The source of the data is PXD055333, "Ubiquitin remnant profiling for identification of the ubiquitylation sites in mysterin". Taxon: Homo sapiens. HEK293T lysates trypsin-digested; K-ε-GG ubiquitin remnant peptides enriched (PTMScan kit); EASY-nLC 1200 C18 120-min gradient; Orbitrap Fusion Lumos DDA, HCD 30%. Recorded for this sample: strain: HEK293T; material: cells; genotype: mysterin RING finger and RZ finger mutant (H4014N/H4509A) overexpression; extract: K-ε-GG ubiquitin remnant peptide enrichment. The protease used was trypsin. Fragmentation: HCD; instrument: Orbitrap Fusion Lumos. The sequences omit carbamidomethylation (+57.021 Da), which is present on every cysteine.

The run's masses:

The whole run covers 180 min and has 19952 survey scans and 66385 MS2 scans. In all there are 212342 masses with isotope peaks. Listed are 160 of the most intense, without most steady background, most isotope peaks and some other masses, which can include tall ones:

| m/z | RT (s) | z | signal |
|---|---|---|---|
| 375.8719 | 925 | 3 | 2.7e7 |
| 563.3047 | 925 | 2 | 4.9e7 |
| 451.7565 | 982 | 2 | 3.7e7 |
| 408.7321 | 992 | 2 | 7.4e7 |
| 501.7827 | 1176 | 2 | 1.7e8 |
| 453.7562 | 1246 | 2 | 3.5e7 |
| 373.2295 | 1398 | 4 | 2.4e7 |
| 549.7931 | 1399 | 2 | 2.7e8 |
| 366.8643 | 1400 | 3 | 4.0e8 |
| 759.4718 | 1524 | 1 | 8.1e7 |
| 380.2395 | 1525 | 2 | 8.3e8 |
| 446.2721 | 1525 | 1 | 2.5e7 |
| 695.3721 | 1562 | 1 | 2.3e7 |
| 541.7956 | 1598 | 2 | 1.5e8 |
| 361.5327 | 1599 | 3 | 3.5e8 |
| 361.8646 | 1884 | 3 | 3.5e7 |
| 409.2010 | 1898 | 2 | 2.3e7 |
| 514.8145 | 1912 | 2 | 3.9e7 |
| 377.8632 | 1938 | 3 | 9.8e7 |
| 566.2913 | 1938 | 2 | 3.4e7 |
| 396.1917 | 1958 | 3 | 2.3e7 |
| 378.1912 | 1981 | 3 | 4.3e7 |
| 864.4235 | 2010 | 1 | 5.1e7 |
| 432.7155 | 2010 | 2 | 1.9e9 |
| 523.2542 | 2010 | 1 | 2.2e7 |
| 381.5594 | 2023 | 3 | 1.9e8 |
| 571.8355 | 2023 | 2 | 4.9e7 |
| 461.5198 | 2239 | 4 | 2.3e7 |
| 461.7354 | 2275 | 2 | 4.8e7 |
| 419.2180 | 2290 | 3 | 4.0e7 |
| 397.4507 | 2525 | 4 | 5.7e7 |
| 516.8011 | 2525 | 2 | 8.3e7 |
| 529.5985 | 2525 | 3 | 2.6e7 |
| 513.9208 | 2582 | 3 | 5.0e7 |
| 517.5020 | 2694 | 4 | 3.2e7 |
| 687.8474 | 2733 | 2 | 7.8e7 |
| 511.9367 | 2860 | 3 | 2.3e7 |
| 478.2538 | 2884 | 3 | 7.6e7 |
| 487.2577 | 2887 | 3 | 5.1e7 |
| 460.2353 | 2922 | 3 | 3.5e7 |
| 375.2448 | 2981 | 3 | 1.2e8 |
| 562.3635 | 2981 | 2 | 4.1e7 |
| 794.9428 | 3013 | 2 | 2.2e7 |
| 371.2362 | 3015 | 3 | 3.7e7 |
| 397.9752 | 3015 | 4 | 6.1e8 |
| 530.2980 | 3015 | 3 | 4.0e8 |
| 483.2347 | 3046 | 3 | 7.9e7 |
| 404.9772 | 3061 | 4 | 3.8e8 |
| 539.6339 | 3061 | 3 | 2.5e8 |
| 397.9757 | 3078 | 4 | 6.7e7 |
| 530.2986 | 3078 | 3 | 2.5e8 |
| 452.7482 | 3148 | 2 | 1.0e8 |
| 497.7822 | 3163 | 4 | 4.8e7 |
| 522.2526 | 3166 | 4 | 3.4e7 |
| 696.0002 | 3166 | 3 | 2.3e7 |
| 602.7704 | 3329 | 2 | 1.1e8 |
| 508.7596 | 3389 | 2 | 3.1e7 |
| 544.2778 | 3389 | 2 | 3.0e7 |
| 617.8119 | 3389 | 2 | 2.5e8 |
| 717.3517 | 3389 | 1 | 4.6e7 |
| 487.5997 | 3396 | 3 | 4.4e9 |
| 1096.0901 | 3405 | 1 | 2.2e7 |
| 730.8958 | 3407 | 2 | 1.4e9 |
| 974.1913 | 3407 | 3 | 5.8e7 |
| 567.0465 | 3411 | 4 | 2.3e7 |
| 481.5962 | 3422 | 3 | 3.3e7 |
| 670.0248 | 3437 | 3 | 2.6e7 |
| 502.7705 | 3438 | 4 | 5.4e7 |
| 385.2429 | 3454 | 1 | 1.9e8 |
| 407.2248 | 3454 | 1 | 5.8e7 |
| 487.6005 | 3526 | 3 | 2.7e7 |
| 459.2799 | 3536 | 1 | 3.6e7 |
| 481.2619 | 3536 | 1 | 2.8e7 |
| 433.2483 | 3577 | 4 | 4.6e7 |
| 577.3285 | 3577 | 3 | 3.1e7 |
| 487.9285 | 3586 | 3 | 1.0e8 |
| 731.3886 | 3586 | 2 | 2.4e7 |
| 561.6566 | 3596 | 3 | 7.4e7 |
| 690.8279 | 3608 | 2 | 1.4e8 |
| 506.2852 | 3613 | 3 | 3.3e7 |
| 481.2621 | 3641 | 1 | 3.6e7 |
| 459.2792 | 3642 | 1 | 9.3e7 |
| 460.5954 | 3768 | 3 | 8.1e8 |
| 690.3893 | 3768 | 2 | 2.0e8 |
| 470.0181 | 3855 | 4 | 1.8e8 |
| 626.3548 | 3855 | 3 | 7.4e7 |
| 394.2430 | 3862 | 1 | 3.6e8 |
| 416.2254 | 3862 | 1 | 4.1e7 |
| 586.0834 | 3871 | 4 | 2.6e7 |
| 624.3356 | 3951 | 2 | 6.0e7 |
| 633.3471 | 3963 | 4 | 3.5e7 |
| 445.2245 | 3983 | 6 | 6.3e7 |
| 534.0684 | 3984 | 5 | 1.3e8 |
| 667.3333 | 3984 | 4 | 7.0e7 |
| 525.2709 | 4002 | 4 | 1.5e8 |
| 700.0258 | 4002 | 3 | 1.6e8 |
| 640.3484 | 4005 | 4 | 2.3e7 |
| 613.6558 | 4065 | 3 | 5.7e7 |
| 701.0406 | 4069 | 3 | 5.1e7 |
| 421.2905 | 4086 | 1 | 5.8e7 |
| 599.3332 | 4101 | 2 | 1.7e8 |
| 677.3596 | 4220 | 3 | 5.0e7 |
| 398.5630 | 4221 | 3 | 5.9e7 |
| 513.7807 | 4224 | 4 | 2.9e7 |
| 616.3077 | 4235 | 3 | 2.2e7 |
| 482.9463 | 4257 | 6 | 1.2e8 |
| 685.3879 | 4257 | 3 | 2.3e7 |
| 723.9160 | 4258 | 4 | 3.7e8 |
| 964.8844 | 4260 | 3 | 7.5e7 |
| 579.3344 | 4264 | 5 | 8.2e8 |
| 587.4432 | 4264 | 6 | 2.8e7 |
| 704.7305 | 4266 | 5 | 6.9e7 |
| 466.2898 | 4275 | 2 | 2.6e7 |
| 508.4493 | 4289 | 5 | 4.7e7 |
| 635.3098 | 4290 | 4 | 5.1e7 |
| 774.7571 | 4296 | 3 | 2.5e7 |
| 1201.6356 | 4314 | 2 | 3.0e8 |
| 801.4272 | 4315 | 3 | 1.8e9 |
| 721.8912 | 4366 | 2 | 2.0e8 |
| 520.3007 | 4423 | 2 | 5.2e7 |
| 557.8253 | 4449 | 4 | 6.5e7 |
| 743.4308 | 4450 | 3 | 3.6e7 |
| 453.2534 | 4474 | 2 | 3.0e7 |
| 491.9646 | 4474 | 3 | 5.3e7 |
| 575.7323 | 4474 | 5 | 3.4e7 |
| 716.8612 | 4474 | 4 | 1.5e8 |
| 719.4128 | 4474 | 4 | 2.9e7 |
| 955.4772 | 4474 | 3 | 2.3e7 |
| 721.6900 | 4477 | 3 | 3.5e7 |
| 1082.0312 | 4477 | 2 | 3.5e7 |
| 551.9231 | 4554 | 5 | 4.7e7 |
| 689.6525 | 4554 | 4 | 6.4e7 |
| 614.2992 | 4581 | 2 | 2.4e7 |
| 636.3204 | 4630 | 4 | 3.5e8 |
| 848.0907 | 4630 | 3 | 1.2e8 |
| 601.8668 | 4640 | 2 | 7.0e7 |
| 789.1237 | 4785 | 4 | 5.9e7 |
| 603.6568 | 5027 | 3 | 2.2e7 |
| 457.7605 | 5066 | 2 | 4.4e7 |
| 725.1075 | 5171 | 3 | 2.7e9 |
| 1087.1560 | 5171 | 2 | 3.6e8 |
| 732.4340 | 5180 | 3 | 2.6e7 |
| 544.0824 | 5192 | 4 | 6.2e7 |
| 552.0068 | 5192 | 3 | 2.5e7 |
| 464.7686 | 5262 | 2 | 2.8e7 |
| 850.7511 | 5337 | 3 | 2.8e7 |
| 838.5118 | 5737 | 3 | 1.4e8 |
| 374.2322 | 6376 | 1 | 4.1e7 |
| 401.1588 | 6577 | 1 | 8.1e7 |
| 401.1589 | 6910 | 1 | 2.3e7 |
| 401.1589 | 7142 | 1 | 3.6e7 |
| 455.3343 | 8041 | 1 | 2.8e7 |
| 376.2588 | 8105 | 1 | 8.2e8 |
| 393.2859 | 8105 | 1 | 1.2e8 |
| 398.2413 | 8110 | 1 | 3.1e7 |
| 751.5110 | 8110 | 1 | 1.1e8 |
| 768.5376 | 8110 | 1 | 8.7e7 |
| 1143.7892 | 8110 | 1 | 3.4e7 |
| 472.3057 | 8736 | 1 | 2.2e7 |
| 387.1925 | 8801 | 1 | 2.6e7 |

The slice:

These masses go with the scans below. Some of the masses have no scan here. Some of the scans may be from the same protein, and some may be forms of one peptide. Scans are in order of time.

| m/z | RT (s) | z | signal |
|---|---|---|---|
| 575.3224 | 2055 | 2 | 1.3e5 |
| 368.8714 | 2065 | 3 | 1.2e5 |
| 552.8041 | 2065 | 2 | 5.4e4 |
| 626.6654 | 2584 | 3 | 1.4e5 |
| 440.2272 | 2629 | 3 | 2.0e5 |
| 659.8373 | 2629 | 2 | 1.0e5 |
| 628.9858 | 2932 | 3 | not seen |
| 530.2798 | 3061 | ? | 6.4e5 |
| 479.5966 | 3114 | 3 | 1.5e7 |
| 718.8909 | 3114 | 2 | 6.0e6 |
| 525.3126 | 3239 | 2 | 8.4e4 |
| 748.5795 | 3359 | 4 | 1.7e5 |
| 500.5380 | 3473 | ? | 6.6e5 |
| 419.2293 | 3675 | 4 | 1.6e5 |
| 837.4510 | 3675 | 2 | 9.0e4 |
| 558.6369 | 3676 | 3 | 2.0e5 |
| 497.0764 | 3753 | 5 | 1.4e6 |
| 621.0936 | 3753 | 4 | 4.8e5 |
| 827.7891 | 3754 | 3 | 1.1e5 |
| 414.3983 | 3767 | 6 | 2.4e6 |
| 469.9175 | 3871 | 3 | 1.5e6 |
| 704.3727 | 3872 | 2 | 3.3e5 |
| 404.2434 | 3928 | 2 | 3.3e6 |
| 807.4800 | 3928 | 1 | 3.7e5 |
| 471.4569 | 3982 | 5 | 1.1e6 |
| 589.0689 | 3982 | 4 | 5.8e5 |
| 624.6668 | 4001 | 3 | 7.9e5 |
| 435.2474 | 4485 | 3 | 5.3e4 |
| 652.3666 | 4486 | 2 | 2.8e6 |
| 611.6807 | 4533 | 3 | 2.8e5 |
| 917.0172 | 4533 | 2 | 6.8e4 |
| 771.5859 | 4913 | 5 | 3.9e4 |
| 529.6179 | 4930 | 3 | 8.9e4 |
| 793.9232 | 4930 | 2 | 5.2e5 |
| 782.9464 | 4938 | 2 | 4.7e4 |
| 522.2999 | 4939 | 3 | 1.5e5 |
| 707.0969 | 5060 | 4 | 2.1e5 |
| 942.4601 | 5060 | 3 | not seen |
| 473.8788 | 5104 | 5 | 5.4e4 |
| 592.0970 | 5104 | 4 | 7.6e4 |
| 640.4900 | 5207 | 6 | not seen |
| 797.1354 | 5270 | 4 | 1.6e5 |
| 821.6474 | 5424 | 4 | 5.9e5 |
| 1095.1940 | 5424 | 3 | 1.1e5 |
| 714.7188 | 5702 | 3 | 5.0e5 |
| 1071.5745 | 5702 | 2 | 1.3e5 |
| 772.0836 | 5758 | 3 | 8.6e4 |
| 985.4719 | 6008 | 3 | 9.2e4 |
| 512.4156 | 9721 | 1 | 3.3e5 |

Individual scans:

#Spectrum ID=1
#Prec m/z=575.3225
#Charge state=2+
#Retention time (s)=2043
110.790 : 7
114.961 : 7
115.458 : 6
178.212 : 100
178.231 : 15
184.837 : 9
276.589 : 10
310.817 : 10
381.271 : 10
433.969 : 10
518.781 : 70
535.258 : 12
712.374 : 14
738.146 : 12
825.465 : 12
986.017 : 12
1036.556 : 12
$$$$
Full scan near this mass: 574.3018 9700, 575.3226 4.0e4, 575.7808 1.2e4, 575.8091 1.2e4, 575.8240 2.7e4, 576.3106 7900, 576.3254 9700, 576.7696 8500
Peptide: LPNLGK[+114.0429]HEK [60%]; alternatively LPNLGKHEK[+114.0429] [30%]
From: Creatine kinase B-type (CKB, P12277)
Marked peaks (top candidate): {"y8^2": 518.78, "y5": 712.37, "y6": 825.47, "y8": 1036.56}

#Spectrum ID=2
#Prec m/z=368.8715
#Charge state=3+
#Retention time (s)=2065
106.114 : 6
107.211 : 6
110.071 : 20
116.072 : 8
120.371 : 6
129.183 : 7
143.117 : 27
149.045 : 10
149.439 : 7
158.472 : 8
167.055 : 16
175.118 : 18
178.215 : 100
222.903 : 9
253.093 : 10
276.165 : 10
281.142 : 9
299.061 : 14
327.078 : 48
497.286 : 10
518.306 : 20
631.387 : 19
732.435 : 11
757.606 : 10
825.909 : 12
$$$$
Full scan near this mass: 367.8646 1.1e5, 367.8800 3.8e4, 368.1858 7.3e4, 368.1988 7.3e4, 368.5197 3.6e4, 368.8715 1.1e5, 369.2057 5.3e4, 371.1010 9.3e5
Peptide: AVDSTLK[+114.0429]TR [99%]
From: Dual E2 ubiquitin-conjugating enzyme/E3 ubiquitin-protein ligase BIRC6 (BIRC6, Q9NR09)
Marked peaks: {"a2": 143.12, "y1": 175.12, "y2": 276.17, "y3": 518.31, "y4": 631.39, "y5": 732.44}

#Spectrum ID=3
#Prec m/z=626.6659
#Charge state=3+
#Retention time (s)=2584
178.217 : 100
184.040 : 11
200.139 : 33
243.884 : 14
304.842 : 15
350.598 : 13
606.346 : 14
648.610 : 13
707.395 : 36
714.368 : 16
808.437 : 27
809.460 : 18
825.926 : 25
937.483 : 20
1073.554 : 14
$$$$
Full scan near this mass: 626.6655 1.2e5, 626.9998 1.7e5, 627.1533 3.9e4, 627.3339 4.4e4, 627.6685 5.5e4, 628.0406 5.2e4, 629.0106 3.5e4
Peptide: NLEK[+114.0429]KDVETTSSVSVK [55%]; alternatively NLEKK[+114.0429]DVETTSSVSVK [35%]
From: BRCA1-A complex subunit RAP80 (UIMC1, Q96RL1)
Marked peaks (top candidate): {"a2": 200.14, "y6": 606.35, "y7": 707.40, "y8": 808.44, "y14^2": 825.93, "y9": 937.48}

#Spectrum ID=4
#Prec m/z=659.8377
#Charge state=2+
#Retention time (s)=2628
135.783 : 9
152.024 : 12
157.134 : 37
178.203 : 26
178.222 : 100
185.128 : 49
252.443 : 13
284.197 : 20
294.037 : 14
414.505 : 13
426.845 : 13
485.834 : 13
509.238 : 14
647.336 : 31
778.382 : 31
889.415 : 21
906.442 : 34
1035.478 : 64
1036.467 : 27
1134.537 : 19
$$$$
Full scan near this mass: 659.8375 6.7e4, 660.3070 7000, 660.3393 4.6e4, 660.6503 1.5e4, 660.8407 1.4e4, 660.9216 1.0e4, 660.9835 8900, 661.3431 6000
Peptide: ALVEQMEK[+114.0429]EK [90%]; alternatively ALVEQMEKEK[+114.0429] [10%]
From: Dual E2 ubiquitin-conjugating enzyme/E3 ubiquitin-protein ligase BIRC6 (BIRC6, Q9NR09)
Marked peaks (top candidate): {"a2": 157.13, "b2": 185.13, "b3": 284.20, "y7-H2O^2": 509.24, "y4": 647.34, "y5": 778.38, "y6-NH3": 889.42, "y6": 906.44, "y7": 1035.48, "y8": 1134.54}

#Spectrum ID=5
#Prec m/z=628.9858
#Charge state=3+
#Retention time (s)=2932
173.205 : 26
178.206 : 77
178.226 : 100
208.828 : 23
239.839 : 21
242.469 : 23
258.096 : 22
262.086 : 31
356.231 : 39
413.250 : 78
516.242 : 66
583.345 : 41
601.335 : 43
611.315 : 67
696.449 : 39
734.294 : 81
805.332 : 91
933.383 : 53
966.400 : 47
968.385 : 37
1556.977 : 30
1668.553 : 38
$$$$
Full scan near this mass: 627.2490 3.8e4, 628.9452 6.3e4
Peptide: K[+114.0429]IQVLQQQADDAEER [90%]
From: Isoform 2 of Tropomyosin alpha-3 chain (TPM3, P06753-2) (or a close relative)
Marked peaks: {"b2": 356.23, "b5": 696.45, "y6": 734.29, "y7": 805.33, "y8": 933.38}

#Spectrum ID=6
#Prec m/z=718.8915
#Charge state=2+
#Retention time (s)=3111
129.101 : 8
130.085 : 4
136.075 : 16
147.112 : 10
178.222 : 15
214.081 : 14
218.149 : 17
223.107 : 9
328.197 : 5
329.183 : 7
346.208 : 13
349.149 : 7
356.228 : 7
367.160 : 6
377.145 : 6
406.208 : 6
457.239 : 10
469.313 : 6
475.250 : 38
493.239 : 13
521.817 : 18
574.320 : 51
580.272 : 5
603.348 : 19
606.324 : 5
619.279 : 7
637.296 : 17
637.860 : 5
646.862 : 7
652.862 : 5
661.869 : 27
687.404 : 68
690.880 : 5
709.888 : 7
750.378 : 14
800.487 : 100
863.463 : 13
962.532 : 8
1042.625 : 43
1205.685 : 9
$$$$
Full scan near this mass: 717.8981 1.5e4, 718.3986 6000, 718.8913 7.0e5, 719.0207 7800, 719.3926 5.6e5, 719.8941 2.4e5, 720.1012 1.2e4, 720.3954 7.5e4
Peptide: GSSYK[+114.0429]LLVEQAK [99%]
From: Dual E2 ubiquitin-conjugating enzyme/E3 ubiquitin-protein ligase BIRC6 (BIRC6, Q9NR09)
Marked peaks: {"y1-H2O": 129.10, "y1-NH3": 130.09, "immonium Y": 136.08, "y1": 147.11, "b3-H2O": 214.08, "y2": 218.15, "y3-H2O": 328.20, "y3-NH3": 329.18, "y3": 346.21, "int(K[+114.0429]L)": 356.23, "b4-H2O": 377.15, "int(YK[+114.0429])": 406.21, "y4-H2O": 457.24, "int(K[+114.0429]LL)": 469.31, "y4": 475.25, "int(SYK[+114.0429])": 493.24, "y8^2": 521.82, "y5": 574.32, "int(SSYK[+114.0429])": 580.27, "y9^2": 603.35, "int(SYK[+114.0429]L)": 606.32, "b5-H2O": 619.28, "b5": 637.30, "y10-H2O^2": 637.86, "y10^2": 646.86, "y6": 687.40, "p-H2O^2": 709.89, "b6": 750.38, "y7": 800.49, "b7": 863.46, "b8": 962.53, "y8": 1042.63, "y9": 1205.69}

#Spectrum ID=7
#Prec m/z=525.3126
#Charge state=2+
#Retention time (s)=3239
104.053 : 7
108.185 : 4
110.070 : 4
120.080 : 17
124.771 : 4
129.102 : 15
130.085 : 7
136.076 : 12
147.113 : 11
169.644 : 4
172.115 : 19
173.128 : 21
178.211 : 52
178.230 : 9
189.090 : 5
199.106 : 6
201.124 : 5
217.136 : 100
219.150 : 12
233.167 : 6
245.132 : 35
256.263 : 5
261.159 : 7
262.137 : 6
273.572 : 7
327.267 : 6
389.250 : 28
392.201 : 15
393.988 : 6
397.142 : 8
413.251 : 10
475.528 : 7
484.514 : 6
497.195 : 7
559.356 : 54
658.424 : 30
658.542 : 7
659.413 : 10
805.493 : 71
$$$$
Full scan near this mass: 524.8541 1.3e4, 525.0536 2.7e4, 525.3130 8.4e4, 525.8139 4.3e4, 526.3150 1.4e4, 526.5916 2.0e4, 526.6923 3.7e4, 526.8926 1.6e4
Peptide: MIFVGIK[+114.0429]K [99%]
From: Cytochrome c (CYCS, P99999)
Marked peaks: {"immonium M": 104.05, "immonium F": 120.08, "y1-H2O": 129.10, "y1-NH3": 130.09, "y1": 147.11, "a2": 217.14, "int(IF-CO)": 233.17, "b2": 245.13, "int(IF)": 261.16, "y2": 389.25, "b3": 392.20, "int(GIK[+114.0429])": 413.25, "y4": 559.36, "y5": 658.42, "y6": 805.49}

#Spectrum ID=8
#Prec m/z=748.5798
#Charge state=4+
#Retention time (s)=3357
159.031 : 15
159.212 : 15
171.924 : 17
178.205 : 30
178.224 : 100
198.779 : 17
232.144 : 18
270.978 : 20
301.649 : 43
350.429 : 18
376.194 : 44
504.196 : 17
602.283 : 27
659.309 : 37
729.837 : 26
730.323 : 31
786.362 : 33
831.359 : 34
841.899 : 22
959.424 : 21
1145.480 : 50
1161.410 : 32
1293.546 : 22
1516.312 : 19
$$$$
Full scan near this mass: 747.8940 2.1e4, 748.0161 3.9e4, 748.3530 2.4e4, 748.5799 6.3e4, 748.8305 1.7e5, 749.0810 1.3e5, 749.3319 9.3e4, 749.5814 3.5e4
Peptide: EYQCHVDSCLQLAK[+114.0429]ADQGDGPEGSGR [90%]
From: BRCA1-A complex subunit RAP80 (UIMC1, Q96RL1)
Marked peaks: {"y2": 232.14, "y6^2": 301.65, "y4": 376.19, "y6": 602.28, "y7": 659.31, "y14^2": 729.84, "y15^2": 786.36, "y9": 831.36, "y16-NH3^2": 841.90, "y10": 959.42, "y12": 1145.48, "b9-H2O": 1161.41}

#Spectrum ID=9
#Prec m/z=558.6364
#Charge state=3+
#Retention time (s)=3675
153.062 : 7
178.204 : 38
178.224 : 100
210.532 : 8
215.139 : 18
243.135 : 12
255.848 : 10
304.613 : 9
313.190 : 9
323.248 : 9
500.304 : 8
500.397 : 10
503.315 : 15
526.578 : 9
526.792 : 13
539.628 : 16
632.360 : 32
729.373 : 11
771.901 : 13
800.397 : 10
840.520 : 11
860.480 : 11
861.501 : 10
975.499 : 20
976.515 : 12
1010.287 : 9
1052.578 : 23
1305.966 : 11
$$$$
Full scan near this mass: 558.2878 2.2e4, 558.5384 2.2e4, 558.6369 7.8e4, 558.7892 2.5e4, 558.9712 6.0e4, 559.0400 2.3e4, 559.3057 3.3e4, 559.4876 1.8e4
Peptide: LEK[+114.0429]TIDDLEDKLK [90%]
From: Isoform 2 of Tropomyosin alpha-3 chain (TPM3, P06753-2)
Marked peaks: {"a2": 215.14, "b2": 243.14, "y4": 503.32, "y5": 632.36, "y12-H2O^2": 771.90, "y7": 860.48, "y8": 975.50}

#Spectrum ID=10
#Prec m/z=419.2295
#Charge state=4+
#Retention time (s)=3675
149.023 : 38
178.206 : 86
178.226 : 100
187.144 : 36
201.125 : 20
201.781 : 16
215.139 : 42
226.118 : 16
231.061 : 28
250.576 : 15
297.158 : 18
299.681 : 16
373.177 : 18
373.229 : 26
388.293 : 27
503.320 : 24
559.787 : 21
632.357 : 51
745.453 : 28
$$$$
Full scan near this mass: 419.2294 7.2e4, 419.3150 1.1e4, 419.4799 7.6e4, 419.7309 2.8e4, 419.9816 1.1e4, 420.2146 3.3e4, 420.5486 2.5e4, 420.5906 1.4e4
Peptide: LEK[+114.0429]TIDDLEDKLK [90%]
From: Isoform 2 of Tropomyosin alpha-3 chain (TPM3, P06753-2)
Marked peaks: {"a2": 215.14, "y6^2": 373.23, "y3": 388.29, "y4": 503.32, "y5": 632.36, "y6": 745.45}

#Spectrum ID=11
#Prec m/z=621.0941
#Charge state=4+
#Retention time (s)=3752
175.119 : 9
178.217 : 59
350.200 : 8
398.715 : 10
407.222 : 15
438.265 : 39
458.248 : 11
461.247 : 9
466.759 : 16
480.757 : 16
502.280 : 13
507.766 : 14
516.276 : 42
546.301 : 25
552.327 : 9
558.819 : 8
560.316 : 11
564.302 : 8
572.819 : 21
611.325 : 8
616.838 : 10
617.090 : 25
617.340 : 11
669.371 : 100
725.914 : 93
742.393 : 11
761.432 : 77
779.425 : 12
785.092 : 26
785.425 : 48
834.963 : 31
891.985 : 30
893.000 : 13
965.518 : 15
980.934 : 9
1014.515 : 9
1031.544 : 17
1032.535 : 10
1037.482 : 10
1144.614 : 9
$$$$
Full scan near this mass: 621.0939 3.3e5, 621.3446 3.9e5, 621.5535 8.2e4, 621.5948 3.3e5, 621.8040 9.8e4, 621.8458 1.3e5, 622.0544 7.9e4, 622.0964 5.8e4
Peptide: KKGTHFNFAIVFTDVKRPGYR [99%]
From: Histone deacetylase complex subunit SAP18 (SAP18, O00422)
Marked peaks: {"y1": 175.12, "b6^2": 350.20, "b7^2": 407.22, "y7^2": 438.27, "b8^2": 480.76, "b9-NH3^2": 507.77, "b9^2": 516.28, "y9^2": 546.30, "b5": 552.33, "b10-NH3^2": 564.30, "b10^2": 572.82, "y10-NH3^2": 611.33, "p-NH3^4": 616.84, "p-NH3^4 13C": 617.09, "p-NH3^4 13C2": 617.34, "y11^2": 669.37, "y12^2": 725.91, "y19^3": 742.39, "y13^2": 761.43, "y20^3": 785.09, "y20^3 13C": 785.43, "y14^2": 834.96, "y15^2": 891.99, "y16^2": 965.52, "b9-NH3": 1014.52, "b9": 1031.54}

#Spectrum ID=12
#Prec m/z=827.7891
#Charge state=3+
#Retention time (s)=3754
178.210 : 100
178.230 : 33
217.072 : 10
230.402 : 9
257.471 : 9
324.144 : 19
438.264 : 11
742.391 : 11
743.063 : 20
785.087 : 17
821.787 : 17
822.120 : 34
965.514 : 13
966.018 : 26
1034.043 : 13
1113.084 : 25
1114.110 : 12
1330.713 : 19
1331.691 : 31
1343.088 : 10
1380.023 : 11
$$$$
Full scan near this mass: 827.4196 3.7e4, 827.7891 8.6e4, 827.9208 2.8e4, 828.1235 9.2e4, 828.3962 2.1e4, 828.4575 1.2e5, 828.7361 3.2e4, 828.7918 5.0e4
Same neutral mass as scan 11, at another charge and at about the same time. Recurring here: scan 11's y7^2, y16^2, y19^3 and y20^3.
Peptide: KKGTHFNFAIVFTDVKRPGYR [60%]; alternatively something else [40%]
From: Histone deacetylase complex subunit SAP18 (SAP18, O00422), if the peptide is right
Marked peaks: {"y7^2": 438.26, "y19^3": 742.39, "y20^3": 785.09, "p-H2O^3": 821.79, "p-NH3^3": 822.12, "y16^2": 965.51, "y16^2 13C": 966.02, "y17^2": 1034.04, "y19^2": 1113.08}

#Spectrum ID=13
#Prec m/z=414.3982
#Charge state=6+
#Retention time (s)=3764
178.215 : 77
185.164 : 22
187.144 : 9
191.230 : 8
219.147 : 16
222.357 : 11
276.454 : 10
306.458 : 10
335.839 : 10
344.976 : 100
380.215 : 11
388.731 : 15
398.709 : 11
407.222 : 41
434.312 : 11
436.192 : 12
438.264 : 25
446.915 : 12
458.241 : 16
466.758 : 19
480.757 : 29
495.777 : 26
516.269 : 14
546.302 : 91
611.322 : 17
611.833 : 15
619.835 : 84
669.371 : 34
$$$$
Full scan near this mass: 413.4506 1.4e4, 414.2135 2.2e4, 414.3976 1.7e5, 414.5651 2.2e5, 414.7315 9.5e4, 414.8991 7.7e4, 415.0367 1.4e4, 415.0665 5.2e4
The same neutral mass as scan 11, at another charge and at about the same time. Recurring here: scan 11's b7^2, b8^2, y7^2, y9^2 and y11^2.
Peptide: KKGTHFNFAIVFTDVKRPGYR [90%]
From: Histone deacetylase complex subunit SAP18 (SAP18, O00422)
Marked peaks: {"y6-NH3^2": 380.22, "y6^2": 388.73, "b7-NH3^2": 398.71, "b7^2": 407.22, "y7^2": 438.26, "b8^2": 480.76, "y8^2": 495.78, "y9^2": 546.30, "y10-NH3^2": 611.32, "y10^2": 619.84, "y11^2": 669.37}

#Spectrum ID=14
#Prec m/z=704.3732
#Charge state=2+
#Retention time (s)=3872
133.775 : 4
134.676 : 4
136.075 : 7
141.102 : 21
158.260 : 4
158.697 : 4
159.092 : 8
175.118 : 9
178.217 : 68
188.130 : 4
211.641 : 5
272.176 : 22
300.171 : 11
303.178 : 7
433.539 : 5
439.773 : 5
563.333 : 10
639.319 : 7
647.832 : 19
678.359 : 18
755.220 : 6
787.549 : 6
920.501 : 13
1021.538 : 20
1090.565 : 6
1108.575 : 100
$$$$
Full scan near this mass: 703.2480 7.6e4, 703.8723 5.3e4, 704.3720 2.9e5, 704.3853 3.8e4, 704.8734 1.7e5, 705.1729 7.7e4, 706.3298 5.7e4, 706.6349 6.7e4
Peptide: IWSTK[+114.0429]DFLQR [99%]
From: Transducin beta-like protein 2 (TBL2, Q9Y4P3)
Marked peaks: {"immonium W": 159.09, "y1": 175.12, "a2": 272.18, "b2": 300.17, "y2": 303.18, "y4": 563.33, "y9-NH3^2": 639.32, "y9^2": 647.83, "y5": 678.36, "y6": 920.50, "y7": 1021.54, "y8-H2O": 1090.57, "y8": 1108.58}

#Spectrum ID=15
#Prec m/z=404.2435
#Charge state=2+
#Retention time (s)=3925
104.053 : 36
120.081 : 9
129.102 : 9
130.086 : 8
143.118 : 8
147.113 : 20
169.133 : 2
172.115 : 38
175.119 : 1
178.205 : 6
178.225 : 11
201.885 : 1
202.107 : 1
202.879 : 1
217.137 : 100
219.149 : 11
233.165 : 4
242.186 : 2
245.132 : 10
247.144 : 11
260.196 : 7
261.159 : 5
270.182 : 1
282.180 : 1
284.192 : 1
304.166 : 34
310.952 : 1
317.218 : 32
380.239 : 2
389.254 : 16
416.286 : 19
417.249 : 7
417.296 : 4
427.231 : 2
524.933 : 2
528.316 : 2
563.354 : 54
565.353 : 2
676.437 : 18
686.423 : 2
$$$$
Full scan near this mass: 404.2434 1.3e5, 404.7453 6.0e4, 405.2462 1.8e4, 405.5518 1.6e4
Compared with scan 7, the neutral mass is about 242.14 Da lighter. Recurring here: that scan's b2 and y1. Shifted by that mass: that scan's y4 to 317.22 (y3 here), y5 to 416.29 (y4 here), y6 to 563.35 (y5 here).
Peptide: MIFVGIK [99%]
From: Cytochrome c (CYCS, P99999)
Marked peaks: {"immonium M": 104.05, "immonium F": 120.08, "y1-H2O": 129.10, "y1-NH3": 130.09, "y1": 147.11, "a2": 217.14, "int(FV-CO)": 219.15, "int(IF-CO)": 233.17, "y2-H2O": 242.19, "b2": 245.13, "int(FV)": 247.14, "y2": 260.20, "int(IF)": 261.16, "int(VGI)": 270.18, "y5^2": 282.18, "int(FVG)": 304.17, "y3": 317.22, "y4": 416.29, "int(IFVG)": 417.25, "y5": 563.35, "y6": 676.44}

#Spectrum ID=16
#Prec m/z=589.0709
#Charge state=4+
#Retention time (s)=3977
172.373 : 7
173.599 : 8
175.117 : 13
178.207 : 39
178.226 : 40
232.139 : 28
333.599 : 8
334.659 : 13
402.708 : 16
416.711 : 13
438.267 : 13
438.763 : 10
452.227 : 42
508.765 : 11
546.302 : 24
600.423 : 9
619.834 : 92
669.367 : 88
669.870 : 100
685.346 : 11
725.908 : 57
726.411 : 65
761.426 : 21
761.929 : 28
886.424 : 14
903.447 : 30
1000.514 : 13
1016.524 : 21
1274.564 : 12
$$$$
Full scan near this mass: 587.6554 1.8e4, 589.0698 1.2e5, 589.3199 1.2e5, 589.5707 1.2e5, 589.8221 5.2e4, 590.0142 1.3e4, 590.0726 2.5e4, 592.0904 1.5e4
Against scan 13, the neutral mass is about 128.09 Da lighter. The peaks in common include that scan's y7^2, y9^2, y10^2 and y11^2. Moved by the same mass, divided by the ion's charge: that scan's b8^2 to 416.71 (b7^2 here).
Peptide: KGTHFNFAIVFTDVKRPGYR [90%]
From: Histone deacetylase complex subunit SAP18 (SAP18, O00422)
Marked peaks: {"y1": 175.12, "b6-NH3^2": 334.66, "b7^2": 416.71, "y7^2": 438.27, "b8^2": 452.23, "b9^2": 508.77, "y9^2": 546.30, "y10^2": 619.83, "y11^2": 669.37, "y11^2 13C": 669.87, "b6": 685.35, "y12^2": 725.91, "y12^2 13C": 726.41, "y13^2": 761.43, "y13^2 13C": 761.93, "b8-NH3": 886.42, "b8": 903.45, "b9": 1016.52}

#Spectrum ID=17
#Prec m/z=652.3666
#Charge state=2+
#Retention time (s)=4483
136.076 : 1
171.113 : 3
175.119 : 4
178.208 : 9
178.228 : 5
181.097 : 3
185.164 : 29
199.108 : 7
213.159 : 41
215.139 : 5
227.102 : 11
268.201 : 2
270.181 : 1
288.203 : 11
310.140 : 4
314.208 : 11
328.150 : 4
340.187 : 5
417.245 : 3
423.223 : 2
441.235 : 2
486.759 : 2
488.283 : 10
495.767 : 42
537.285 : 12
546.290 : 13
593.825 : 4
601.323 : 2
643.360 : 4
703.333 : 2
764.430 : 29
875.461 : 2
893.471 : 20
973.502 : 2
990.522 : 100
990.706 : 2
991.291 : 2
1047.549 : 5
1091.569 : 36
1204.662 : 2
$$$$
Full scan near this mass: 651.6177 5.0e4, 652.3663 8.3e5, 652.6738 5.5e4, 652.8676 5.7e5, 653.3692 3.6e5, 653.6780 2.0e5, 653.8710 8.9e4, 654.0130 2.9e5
Peptide: VLTPELYAELR [99%]
From: Creatine kinase B-type (CKB, P12277)
Marked peaks: {"immonium Y": 136.08, "int(TP-CO)": 171.11, "y1": 175.12, "int(TP-H2O)": 181.10, "a2": 185.16, "int(TP)": 199.11, "b2": 213.16, "int(LT)": 215.14, "int(PE)": 227.10, "y2": 288.20, "int(TPE-H2O)": 310.14, "b3": 314.21, "int(TPE)": 328.15, "int(PEL)": 340.19, "y3": 417.25, "int(LTPE)": 441.24, "y8-H2O^2": 486.76, "y4": 488.28, "y8^2": 495.77, "y9-H2O^2": 537.29, "y9^2": 546.29, "y10-H2O^2": 593.83, "p-H2O^2": 643.36, "int(PELYAE)": 703.33, "y6": 764.43, "y7-H2O": 875.46, "y7": 893.47, "y8-NH3": 973.50, "y8": 990.52, "y9": 1091.57, "y10": 1204.66}

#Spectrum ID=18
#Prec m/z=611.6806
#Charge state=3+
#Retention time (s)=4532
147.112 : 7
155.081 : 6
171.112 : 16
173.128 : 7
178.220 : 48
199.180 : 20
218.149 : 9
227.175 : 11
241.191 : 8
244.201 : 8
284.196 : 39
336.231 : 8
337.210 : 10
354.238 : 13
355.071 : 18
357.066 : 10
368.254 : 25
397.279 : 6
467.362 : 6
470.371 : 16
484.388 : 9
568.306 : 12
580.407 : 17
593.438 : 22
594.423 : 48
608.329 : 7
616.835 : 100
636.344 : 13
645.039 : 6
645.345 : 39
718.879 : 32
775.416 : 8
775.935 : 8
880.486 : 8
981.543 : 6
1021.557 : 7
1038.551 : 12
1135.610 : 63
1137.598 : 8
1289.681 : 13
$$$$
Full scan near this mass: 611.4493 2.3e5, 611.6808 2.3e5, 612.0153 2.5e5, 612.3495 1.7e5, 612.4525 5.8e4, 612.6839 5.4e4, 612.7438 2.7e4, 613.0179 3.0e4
Peptide: GILLFGPPGTGK[+114.0429]SYLAK [90%]; alternatively GILLFGPPGTGKSYLAK[+114.0429] [5%]
From: Vacuolar protein sorting-associated protein 4A (VPS4A, Q9UN37) (or a close relative)
Marked peaks (top candidate): {"y1": 147.11, "int(GP)": 155.08, "b2": 171.11, "int(IL-CO)": 199.18, "y2": 218.15, "int(IL)": 227.18, "b3": 284.20, "b4": 397.28, "y10^2": 568.31, "y11-NH3^2": 608.33, "y11^2": 616.84, "y12-H2O^2": 636.34, "y12^2": 645.35, "y13^2": 718.88, "y14^2": 775.42, "y7": 880.49, "y8": 981.54, "y9": 1038.55, "y10": 1135.61, "y12": 1289.68}

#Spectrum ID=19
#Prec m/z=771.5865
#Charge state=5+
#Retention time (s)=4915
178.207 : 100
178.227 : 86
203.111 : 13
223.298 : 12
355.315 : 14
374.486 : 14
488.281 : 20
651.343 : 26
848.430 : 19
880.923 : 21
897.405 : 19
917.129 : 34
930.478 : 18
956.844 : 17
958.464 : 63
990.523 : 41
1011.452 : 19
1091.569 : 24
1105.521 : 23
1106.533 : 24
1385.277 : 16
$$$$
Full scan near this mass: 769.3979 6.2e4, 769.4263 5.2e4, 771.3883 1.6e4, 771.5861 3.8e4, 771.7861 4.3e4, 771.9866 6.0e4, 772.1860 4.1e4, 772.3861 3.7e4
Compared with scan 17, the neutral mass is about 2550.18 Da heavier. Shared peaks include that scan's y4, y8 and y9.
Peptide: LRFPAEDEFPDLSAHNNHM[+15.9949]AK[+114.0429]VLTPELYAELR [60%]; alternatively something else [40%]
From: Creatine kinase B-type (CKB, P12277), if the peptide is right
Marked peaks: {"y4": 488.28, "y5": 651.34, "y23^3": 917.13, "b8": 958.46, "y8": 990.52, "y9": 1091.57, "b9": 1105.52, "b9 13C": 1106.53}

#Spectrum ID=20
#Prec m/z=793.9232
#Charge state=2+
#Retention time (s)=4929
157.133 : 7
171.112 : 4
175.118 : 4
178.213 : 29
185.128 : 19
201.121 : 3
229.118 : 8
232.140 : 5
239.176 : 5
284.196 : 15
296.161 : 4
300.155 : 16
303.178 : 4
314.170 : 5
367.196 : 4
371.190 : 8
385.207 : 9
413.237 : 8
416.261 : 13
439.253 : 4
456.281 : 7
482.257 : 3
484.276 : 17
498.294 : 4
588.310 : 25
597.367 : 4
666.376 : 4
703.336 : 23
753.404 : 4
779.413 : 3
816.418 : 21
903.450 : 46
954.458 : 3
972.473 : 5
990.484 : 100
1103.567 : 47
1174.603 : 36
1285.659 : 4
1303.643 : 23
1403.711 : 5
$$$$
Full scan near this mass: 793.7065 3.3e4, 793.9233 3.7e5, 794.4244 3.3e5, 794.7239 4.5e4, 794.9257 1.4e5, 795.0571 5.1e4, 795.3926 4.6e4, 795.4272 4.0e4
Peptide: LAVEALSSLDGDLAGR [99%]
From: Creatine kinase B-type (CKB, P12277)
Marked peaks: {"a2": 157.13, "int(AV)": 171.11, "y1": 175.12, "b2": 185.13, "int(LS)": 201.12, "int(VE)": 229.12, "y2": 232.14, "b3": 284.20, "int(EAL-H2O)": 296.16, "int(AVE)": 300.16, "y3": 303.18, "int(EAL)": 314.17, "int(AVEA)": 371.19, "b4": 413.24, "y4": 416.26, "a5": 456.28, "b5": 484.28, "y6": 588.31, "b7-H2O": 666.38, "y7": 703.34, "y8": 816.42, "y9": 903.45, "y10-H2O": 972.47, "y10": 990.48, "y11": 1103.57, "y12": 1174.60, "y13": 1303.64}

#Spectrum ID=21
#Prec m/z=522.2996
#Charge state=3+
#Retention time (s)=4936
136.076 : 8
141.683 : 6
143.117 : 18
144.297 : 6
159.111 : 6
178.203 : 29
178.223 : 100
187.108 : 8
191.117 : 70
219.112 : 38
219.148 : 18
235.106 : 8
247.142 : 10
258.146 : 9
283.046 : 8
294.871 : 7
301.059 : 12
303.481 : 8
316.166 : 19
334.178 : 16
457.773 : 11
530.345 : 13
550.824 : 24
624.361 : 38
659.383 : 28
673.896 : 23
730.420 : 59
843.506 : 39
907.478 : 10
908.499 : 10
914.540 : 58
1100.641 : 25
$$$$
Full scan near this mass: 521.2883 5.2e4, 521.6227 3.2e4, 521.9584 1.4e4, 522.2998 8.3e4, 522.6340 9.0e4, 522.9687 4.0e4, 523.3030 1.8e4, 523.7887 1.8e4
Peptide: AFVFSVALAEINRK [99%]
From: UPF0547 protein C16orf87 (C16orf87, Q6PH81)
Marked peaks: {"int(SV-CO)": 159.11, "int(SV)": 187.11, "a2": 191.12, "b2": 219.11, "int(FV-CO)": 219.15, "int(FS)": 235.11, "int(FV)": 247.14, "int(SVA)": 258.15, "int(VFS-H2O)": 316.17, "int(VFS)": 334.18, "y8^2": 457.77, "y4": 530.35, "y10^2": 550.82, "y11^2": 624.36, "y5": 659.38, "y12^2": 673.90, "y6": 730.42, "y7": 843.51, "y8": 914.54, "y10": 1100.64}

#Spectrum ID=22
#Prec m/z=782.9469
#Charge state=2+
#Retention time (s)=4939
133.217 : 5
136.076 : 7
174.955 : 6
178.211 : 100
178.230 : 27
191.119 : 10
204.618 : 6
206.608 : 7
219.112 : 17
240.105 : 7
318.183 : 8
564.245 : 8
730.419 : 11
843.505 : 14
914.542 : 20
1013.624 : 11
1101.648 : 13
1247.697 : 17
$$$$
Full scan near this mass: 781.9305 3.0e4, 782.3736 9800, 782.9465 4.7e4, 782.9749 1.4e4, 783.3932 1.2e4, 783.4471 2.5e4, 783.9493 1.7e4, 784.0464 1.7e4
The same neutral mass as scan 21, in a different charge state and at about the same time. The peaks in common include scan 21's b2, y6, y7 and y8.
Peptide: AFVFSVALAEINRK [90%]
From: UPF0547 protein C16orf87 (C16orf87, Q6PH81)
Marked peaks: {"a2": 191.12, "b2": 219.11, "b3": 318.18, "y6": 730.42, "y7": 843.51, "y8": 914.54, "y9": 1013.62, "y11": 1247.70}

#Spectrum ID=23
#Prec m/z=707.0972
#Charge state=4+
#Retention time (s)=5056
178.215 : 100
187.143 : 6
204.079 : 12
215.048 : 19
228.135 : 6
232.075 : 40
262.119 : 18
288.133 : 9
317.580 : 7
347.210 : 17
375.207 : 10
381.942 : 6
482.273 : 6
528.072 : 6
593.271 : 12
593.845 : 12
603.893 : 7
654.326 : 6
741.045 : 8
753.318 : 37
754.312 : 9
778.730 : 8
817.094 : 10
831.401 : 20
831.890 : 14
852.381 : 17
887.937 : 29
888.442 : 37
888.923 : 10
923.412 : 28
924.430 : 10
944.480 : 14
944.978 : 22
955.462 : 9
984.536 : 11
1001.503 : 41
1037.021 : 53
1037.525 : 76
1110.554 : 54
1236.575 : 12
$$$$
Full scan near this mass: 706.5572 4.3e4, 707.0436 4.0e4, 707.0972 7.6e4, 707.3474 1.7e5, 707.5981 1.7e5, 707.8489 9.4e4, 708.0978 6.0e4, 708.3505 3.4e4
Peptide: ACFGGLFANLIRPGDAK[+114.0429]AVCGEMTR [90%]
From: Dual E2 ubiquitin-conjugating enzyme/E3 ubiquitin-protein ligase BIRC6 (BIRC6, Q9NR09)
Marked peaks: {"a2": 204.08, "int(NL)": 228.14, "b2": 232.08, "int(FGG)": 262.12, "y5-H2O^2": 288.13, "y5": 593.27, "y14^2": 831.40, "y15^2": 887.94, "y15^2 13C": 888.44, "y8": 923.41, "y16^2": 944.48, "y16^2 13C": 944.98, "y17^2": 1001.50, "y19^2": 1110.55, "y10": 1236.58}

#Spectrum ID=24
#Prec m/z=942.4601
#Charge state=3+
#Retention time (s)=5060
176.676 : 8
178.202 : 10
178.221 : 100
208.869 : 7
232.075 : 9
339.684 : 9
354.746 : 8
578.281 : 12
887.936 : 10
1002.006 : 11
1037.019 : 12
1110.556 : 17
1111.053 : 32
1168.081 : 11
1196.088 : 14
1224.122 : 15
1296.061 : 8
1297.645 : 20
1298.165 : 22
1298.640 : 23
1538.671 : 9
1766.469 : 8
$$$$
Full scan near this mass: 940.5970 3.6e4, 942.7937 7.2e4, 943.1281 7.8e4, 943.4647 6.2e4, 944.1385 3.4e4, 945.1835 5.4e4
The same neutral mass as scan 23, in a different charge state and at about the same time. Shared peaks include scan 23's b2, y15^2 and y19^2.
Peptide: ACFGGLFANLIRPGDAK[+114.0429]AVCGEMTR [60%]; alternatively something else [40%]
From: Dual E2 ubiquitin-conjugating enzyme/E3 ubiquitin-protein ligase BIRC6 (BIRC6, Q9NR09), if the peptide is right
Marked peaks: {"b2": 232.08, "y15^2": 887.94, "b19^2": 1037.02, "y19^2": 1110.56, "y19^2 13C": 1111.05, "y22^2": 1224.12, "y23^2": 1297.65}

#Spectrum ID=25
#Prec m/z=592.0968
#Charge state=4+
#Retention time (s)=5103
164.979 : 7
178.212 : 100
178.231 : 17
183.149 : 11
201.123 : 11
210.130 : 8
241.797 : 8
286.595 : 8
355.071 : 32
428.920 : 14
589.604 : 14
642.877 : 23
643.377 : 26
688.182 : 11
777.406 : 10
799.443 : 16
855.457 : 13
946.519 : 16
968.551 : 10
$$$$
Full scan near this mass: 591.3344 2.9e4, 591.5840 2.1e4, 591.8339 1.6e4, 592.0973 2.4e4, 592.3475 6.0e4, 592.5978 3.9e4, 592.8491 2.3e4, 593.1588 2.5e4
Peptide: EALK[+114.0429]EAVILPIKFPHLFTGK [90%]
From: Vacuolar protein sorting-associated protein 4A (VPS4A, Q9UN37) (or a close relative)
Marked peaks: {"y11^3": 428.92, "y11^2": 642.88, "y11^2 13C": 643.38, "y7": 799.44, "b7": 855.46, "y8": 946.52, "b8": 968.55}

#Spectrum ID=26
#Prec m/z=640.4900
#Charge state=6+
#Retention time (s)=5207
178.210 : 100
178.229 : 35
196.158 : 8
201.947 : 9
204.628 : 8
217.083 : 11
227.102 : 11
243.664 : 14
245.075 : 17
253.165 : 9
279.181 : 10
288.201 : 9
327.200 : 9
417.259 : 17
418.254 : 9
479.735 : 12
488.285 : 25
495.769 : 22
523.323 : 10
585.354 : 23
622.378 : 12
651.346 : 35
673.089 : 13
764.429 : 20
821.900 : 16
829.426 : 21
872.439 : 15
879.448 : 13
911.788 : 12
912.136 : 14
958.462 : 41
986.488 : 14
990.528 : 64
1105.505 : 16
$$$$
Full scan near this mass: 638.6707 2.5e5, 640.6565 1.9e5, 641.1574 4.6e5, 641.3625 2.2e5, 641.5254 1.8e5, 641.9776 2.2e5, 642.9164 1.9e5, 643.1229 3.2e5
Compared with scan 17, this peptide measures about 2534.18 Da heavier. The peaks in common include scan 17's y2, y4, y6, y8 and y8^2.
Peptide: LRFPAEDEFPDLSAHNNHMAK[+114.0429]VLTPELYAELR [90%]
From: Creatine kinase B-type (CKB, P12277)
Marked peaks: {"int(ED-CO)": 217.08, "int(PE)": 227.10, "int(ED)": 245.08, "b2-NH3": 253.17, "y2": 288.20, "b3": 417.26, "b8^2": 479.74, "y4": 488.29, "y8^2": 495.77, "b5": 585.35, "y5": 651.35, "y6": 764.43, "b7": 829.43, "y22^3": 879.45, "y23^3": 911.79, "b8": 958.46, "y8": 990.53}

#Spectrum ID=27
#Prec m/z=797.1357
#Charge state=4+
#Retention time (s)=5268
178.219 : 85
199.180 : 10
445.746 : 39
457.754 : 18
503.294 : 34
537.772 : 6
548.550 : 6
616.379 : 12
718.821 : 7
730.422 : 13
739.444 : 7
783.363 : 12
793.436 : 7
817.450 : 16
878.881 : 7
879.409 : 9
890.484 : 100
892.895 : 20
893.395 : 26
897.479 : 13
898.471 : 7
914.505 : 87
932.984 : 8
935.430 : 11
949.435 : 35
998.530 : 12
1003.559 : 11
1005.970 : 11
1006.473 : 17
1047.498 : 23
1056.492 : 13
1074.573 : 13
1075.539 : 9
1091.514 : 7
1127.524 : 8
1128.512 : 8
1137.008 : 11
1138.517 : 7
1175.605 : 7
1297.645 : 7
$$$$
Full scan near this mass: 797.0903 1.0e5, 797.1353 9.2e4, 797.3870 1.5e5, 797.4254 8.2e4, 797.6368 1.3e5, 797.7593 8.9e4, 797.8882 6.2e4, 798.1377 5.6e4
Peptide: SKDYEFM[+15.9949]WNPHLGYILTCPSNLGTGLR [90%]
From: Creatine kinase B-type (CKB, P12277)
Marked peaks: {"y9^2": 457.75, "y5": 503.29, "y10^2": 537.77, "y6": 616.38, "y7": 730.42, "y8": 817.45, "b14^2": 892.90, "b14^2 13C": 893.40, "y9-NH3": 897.48, "y9": 914.51, "b15^2": 949.44, "b16^2": 1005.97, "b16^2 13C": 1006.47, "b17-H2O^2": 1047.50, "b17^2": 1056.49, "b18-H2O^2": 1127.52, "y11": 1175.61}

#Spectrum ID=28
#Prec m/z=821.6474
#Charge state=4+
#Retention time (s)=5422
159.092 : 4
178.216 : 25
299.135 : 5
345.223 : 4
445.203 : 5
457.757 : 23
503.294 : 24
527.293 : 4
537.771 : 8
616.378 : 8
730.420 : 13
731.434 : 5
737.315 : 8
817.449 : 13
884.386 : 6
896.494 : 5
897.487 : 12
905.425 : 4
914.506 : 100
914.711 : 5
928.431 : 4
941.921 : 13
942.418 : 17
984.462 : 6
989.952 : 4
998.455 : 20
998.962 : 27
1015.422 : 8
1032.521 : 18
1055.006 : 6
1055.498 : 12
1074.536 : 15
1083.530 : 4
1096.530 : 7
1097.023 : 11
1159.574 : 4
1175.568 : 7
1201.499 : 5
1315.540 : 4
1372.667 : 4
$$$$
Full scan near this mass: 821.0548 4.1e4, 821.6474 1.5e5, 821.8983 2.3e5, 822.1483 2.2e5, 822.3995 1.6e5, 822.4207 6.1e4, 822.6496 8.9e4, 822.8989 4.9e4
Relative to scan 27, this peptide measures about 98.05 Da heavier. Shared peaks include scan 27's y5, y6, y7, y8, y9, y9^2 and y10^2. Shifted by that mass, divided by the ion's charge: scan 27's b14^2 to 941.92, b15^2 to 998.46, b16^2 to 1055.01.
Peptide: SK[+114.0429]DYEFMWNPHLGYILTCPSNLGTGLR [99%]
From: Creatine kinase B-type (CKB, P12277)
Marked peaks: {"immonium W": 159.09, "int(PSN)": 299.14, "y3": 345.22, "b3": 445.20, "y9^2": 457.76, "y5": 503.29, "y10^2": 537.77, "y6": 616.38, "y7": 730.42, "b5": 737.32, "y8": 817.45, "b6": 884.39, "y9-H2O": 896.49, "y9-NH3": 897.49, "y9": 914.51, "b14^2": 941.92, "b14^2 13C": 942.42, "b15-NH3^2": 989.95, "b15^2": 998.46, "b15^2 13C": 998.96, "b7": 1015.42, "b16^2": 1055.01, "y10": 1074.54, "b17-H2O^2": 1096.53, "b17-NH3^2": 1097.02, "b8": 1201.50, "b9": 1315.54}

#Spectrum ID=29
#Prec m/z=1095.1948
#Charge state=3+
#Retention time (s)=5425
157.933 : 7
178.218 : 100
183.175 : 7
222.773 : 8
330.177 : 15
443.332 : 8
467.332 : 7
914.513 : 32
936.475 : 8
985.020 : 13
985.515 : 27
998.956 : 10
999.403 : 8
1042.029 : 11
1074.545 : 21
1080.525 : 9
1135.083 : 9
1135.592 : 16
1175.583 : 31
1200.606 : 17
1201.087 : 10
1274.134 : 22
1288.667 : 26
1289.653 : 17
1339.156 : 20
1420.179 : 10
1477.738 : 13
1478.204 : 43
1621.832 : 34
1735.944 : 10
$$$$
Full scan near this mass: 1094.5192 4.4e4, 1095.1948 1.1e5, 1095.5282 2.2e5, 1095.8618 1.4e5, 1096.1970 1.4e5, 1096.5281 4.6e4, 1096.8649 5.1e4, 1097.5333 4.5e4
Peptide: SK[+114.0429]DYEFMWNPHLGYILTCPSNLGTGLR [99%]
From: Creatine kinase B-type (CKB, P12277)
Marked peaks: {"b2": 330.18, "y9": 914.51, "y18^2": 985.02, "y18^2 13C": 985.52, "y19^2": 1042.03, "y10": 1074.55, "y20^2": 1135.08, "y20^2 13C": 1135.59, "y11": 1175.58, "y21^2": 1200.61, "y22^2": 1274.13, "y12": 1288.67, "y24^2": 1420.18, "y15": 1621.83}

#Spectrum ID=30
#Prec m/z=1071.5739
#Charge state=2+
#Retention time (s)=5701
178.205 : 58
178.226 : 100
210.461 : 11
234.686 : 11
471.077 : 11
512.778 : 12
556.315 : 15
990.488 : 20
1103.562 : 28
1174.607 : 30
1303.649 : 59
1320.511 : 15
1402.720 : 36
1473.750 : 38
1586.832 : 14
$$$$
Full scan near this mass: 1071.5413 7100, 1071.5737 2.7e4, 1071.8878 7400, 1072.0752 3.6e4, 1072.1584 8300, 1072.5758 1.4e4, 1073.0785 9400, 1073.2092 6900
Against scan 20, the neutral mass is about 555.30 Da heavier. Recurring here: scan 20's y10, y11, y12 and y13.
Peptide: AIEK[+114.0429]LAVEALSSLDGDLAGR [90%]
From: Creatine kinase B-type (CKB, P12277)
Marked peaks: {"b4": 556.32, "y10": 990.49, "y11": 1103.56, "y12": 1174.61, "y13": 1303.65, "y14": 1402.72, "y15": 1473.75, "y16": 1586.83}

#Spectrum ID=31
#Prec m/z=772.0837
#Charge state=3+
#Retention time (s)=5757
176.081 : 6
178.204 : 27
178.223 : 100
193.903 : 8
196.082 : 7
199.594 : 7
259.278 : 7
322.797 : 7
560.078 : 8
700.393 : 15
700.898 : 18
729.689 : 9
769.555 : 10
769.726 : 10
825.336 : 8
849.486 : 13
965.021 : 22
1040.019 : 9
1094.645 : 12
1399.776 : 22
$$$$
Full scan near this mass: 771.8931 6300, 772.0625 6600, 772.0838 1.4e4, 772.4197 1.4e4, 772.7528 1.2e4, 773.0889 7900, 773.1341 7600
Peptide: SAVQTMSPIPAHSLAAFGLFLR [60%]; alternatively something else [40%]
From: Dual E2 ubiquitin-conjugating enzyme/E3 ubiquitin-protein ligase BIRC6 (BIRC6, Q9NR09), if the peptide is right
Marked peaks: {"y13^2": 700.39, "y13^2 13C": 700.90, "y18^2": 965.02, "y10": 1094.65, "y13": 1399.78}

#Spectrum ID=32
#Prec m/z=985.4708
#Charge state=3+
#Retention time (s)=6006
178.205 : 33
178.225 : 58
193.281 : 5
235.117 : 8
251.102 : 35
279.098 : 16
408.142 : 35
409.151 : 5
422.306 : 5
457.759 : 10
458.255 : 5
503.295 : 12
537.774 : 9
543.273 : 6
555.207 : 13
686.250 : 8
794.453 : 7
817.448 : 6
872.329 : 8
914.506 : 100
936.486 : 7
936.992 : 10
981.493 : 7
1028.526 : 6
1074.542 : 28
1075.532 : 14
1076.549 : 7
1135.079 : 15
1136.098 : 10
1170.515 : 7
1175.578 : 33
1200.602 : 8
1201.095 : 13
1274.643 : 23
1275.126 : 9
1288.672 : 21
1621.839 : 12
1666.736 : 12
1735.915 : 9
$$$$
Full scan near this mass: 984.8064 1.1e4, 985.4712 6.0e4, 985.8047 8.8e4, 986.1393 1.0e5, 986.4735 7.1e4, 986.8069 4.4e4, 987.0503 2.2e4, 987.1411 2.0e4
Relative to scan 27, this peptide measures about 231.12 Da lighter. The peaks in common include that scan's y5, y8, y9, y9^2 and y10^2.
Peptide: DYEFMWNPHLGYILTCPSNLGTGLR [99%]
From: Creatine kinase B-type (CKB, P12277)
Marked peaks: {"int(PH)": 235.12, "a2": 251.10, "b2": 279.10, "b3": 408.14, "y9^2": 457.76, "y5": 503.30, "y10^2": 537.77, "b4": 555.21, "b5": 686.25, "y8": 817.45, "b6": 872.33, "y9": 914.51, "y17^2": 936.49, "y17^2 13C": 936.99, "y10": 1074.54, "y20^2": 1135.08, "y11": 1175.58, "y21^2": 1200.60, "y21^2 13C": 1201.10, "y12": 1288.67, "y15": 1621.84, "b13": 1666.74}

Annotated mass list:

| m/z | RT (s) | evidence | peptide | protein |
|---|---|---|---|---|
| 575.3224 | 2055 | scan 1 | LPNLGK[+114.0429]HEK (site uncertain) | CKB |
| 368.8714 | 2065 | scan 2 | AVDSTLK[+114.0429]TR | BIRC6 |
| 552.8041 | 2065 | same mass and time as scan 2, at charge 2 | AVDSTLK[+114.0429]TR | BIRC6 |
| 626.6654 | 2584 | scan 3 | NLEK[+114.0429]KDVETTSSVSVK (site uncertain) | UIMC1 |
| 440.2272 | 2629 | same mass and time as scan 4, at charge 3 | ALVEQMEK[+114.0429]EK (site uncertain) | BIRC6 |
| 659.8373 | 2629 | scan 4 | ALVEQMEK[+114.0429]EK (site uncertain) | BIRC6 |
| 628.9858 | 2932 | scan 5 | K[+114.0429]IQVLQQQADDAEER | TPM3 (or a close relative) |
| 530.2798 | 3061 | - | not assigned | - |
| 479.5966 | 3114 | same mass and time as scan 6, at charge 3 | GSSYK[+114.0429]LLVEQAK | BIRC6 |
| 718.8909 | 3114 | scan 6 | GSSYK[+114.0429]LLVEQAK | BIRC6 |
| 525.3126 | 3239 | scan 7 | MIFVGIK[+114.0429]K | CYCS |
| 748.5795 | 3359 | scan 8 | EYQCHVDSCLQLAK[+114.0429]ADQGDGPEGSGR | UIMC1 |
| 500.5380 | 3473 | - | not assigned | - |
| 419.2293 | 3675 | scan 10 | LEK[+114.0429]TIDDLEDKLK | TPM3 |
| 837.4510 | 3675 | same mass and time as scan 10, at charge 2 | LEK[+114.0429]TIDDLEDKLK | TPM3 |
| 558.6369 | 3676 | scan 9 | LEK[+114.0429]TIDDLEDKLK | TPM3 |
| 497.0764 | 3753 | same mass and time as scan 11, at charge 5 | KKGTHFNFAIVFTDVKRPGYR | SAP18 |
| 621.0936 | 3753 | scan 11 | KKGTHFNFAIVFTDVKRPGYR | SAP18 |
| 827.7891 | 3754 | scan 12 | KKGTHFNFAIVFTDVKRPGYR (uncertain) | SAP18, if the peptide is right |
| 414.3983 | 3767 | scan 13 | KKGTHFNFAIVFTDVKRPGYR | SAP18 |
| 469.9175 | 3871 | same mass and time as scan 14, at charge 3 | IWSTK[+114.0429]DFLQR | TBL2 |
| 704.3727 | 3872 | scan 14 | IWSTK[+114.0429]DFLQR | TBL2 |
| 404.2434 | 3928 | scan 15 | MIFVGIK | CYCS |
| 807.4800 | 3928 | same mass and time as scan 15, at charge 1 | MIFVGIK | CYCS |
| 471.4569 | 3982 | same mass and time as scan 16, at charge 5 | KGTHFNFAIVFTDVKRPGYR | SAP18 |
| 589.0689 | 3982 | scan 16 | KGTHFNFAIVFTDVKRPGYR | SAP18 |
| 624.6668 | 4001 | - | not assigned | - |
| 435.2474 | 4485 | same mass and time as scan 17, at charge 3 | VLTPELYAELR | CKB |
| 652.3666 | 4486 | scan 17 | VLTPELYAELR | CKB |
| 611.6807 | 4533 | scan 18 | GILLFGPPGTGK[+114.0429]SYLAK (site uncertain) | VPS4A (or a close relative) |
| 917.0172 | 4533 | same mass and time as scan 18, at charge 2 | GILLFGPPGTGK[+114.0429]SYLAK (site uncertain) | VPS4A (or a close relative) |
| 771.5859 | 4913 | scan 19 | LRFPAEDEFPDLSAHNNHM[+15.9949]AK[+114.0429]VLTPELYAELR (uncertain) | CKB, if the peptide is right |
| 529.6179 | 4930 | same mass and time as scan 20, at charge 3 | LAVEALSSLDGDLAGR | CKB |
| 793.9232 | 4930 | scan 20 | LAVEALSSLDGDLAGR | CKB |
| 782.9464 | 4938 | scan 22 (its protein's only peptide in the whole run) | AFVFSVALAEINRK | C16orf87 (rests on one peptide) |
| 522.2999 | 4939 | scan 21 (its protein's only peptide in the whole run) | AFVFSVALAEINRK | C16orf87 (rests on one peptide) |
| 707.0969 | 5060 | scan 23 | ACFGGLFANLIRPGDAK[+114.0429]AVCGEMTR | BIRC6 |
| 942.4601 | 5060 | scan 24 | ACFGGLFANLIRPGDAK[+114.0429]AVCGEMTR (uncertain) | BIRC6, if the peptide is right |
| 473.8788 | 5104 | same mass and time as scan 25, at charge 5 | EALK[+114.0429]EAVILPIKFPHLFTGK | VPS4A (or a close relative) |
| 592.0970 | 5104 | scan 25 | EALK[+114.0429]EAVILPIKFPHLFTGK | VPS4A (or a close relative) |
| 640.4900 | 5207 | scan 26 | LRFPAEDEFPDLSAHNNHMAK[+114.0429]VLTPELYAELR | CKB |
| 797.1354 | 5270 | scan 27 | SKDYEFM[+15.9949]WNPHLGYILTCPSNLGTGLR | CKB |
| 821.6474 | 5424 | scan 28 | SK[+114.0429]DYEFMWNPHLGYILTCPSNLGTGLR | CKB |
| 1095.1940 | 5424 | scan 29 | SK[+114.0429]DYEFMWNPHLGYILTCPSNLGTGLR | CKB |
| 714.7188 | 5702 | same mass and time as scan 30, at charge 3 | AIEK[+114.0429]LAVEALSSLDGDLAGR | CKB |
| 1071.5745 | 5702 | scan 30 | AIEK[+114.0429]LAVEALSSLDGDLAGR | CKB |
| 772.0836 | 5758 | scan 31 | SAVQTMSPIPAHSLAAFGLFLR (uncertain) | BIRC6, if the peptide is right |
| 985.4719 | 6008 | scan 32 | DYEFMWNPHLGYILTCPSNLGTGLR | CKB |
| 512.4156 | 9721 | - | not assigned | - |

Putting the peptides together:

- Scans 1, 17, 20, 26, 27, 28, 29, 30 and 32: 7 peptides of Creatine kinase B-type (CKB, P12277). These scans cover residues 12-43, 153-172, 266-292 and 299-307 of its 381 residues. Scan 19 may belong here too.
- Scans 2, 4, 6 and 23: 4 peptides of Dual E2 ubiquitin-conjugating enzyme/E3 ubiquitin-protein ligase BIRC6 (BIRC6, Q9NR09). These scans cover residues 2251-2260, 2266-2277, 2891-2915 and 3140-3148 of its 4857 residues. Scans 24 and 31 may belong here too.
- Scans 3 and 8: 2 peptides of BRCA1-A complex subunit RAP80 (UIMC1, Q96RL1). These scans cover residues 16-31 and 574-599 of its 719 residues.
- Scans 5, 9 and 10: 2 peptides of Isoform 2 of Tropomyosin alpha-3 chain (TPM3, P06753-2). These scans cover residues 13-27 and 213-225 of its 248 residues. 1 of the peptides could also come from a close relative.
- Scans 7 and 15: 2 peptides of Cytochrome c (CYCS, P99999). These scans cover residues 81-88 of its 105 residues.
- Scans 11, 13 and 16: 2 peptides of Histone deacetylase complex subunit SAP18 (SAP18, O00422). These scans cover residues 82-102 of its 153 residues. Scan 12 may belong here too.
- Scans 18 and 25: 2 peptides of Vacuolar protein sorting-associated protein 4A (VPS4A, Q9UN37). These scans cover residues 137-156 and 162-178 of its 437 residues. Each could also come from a close relative.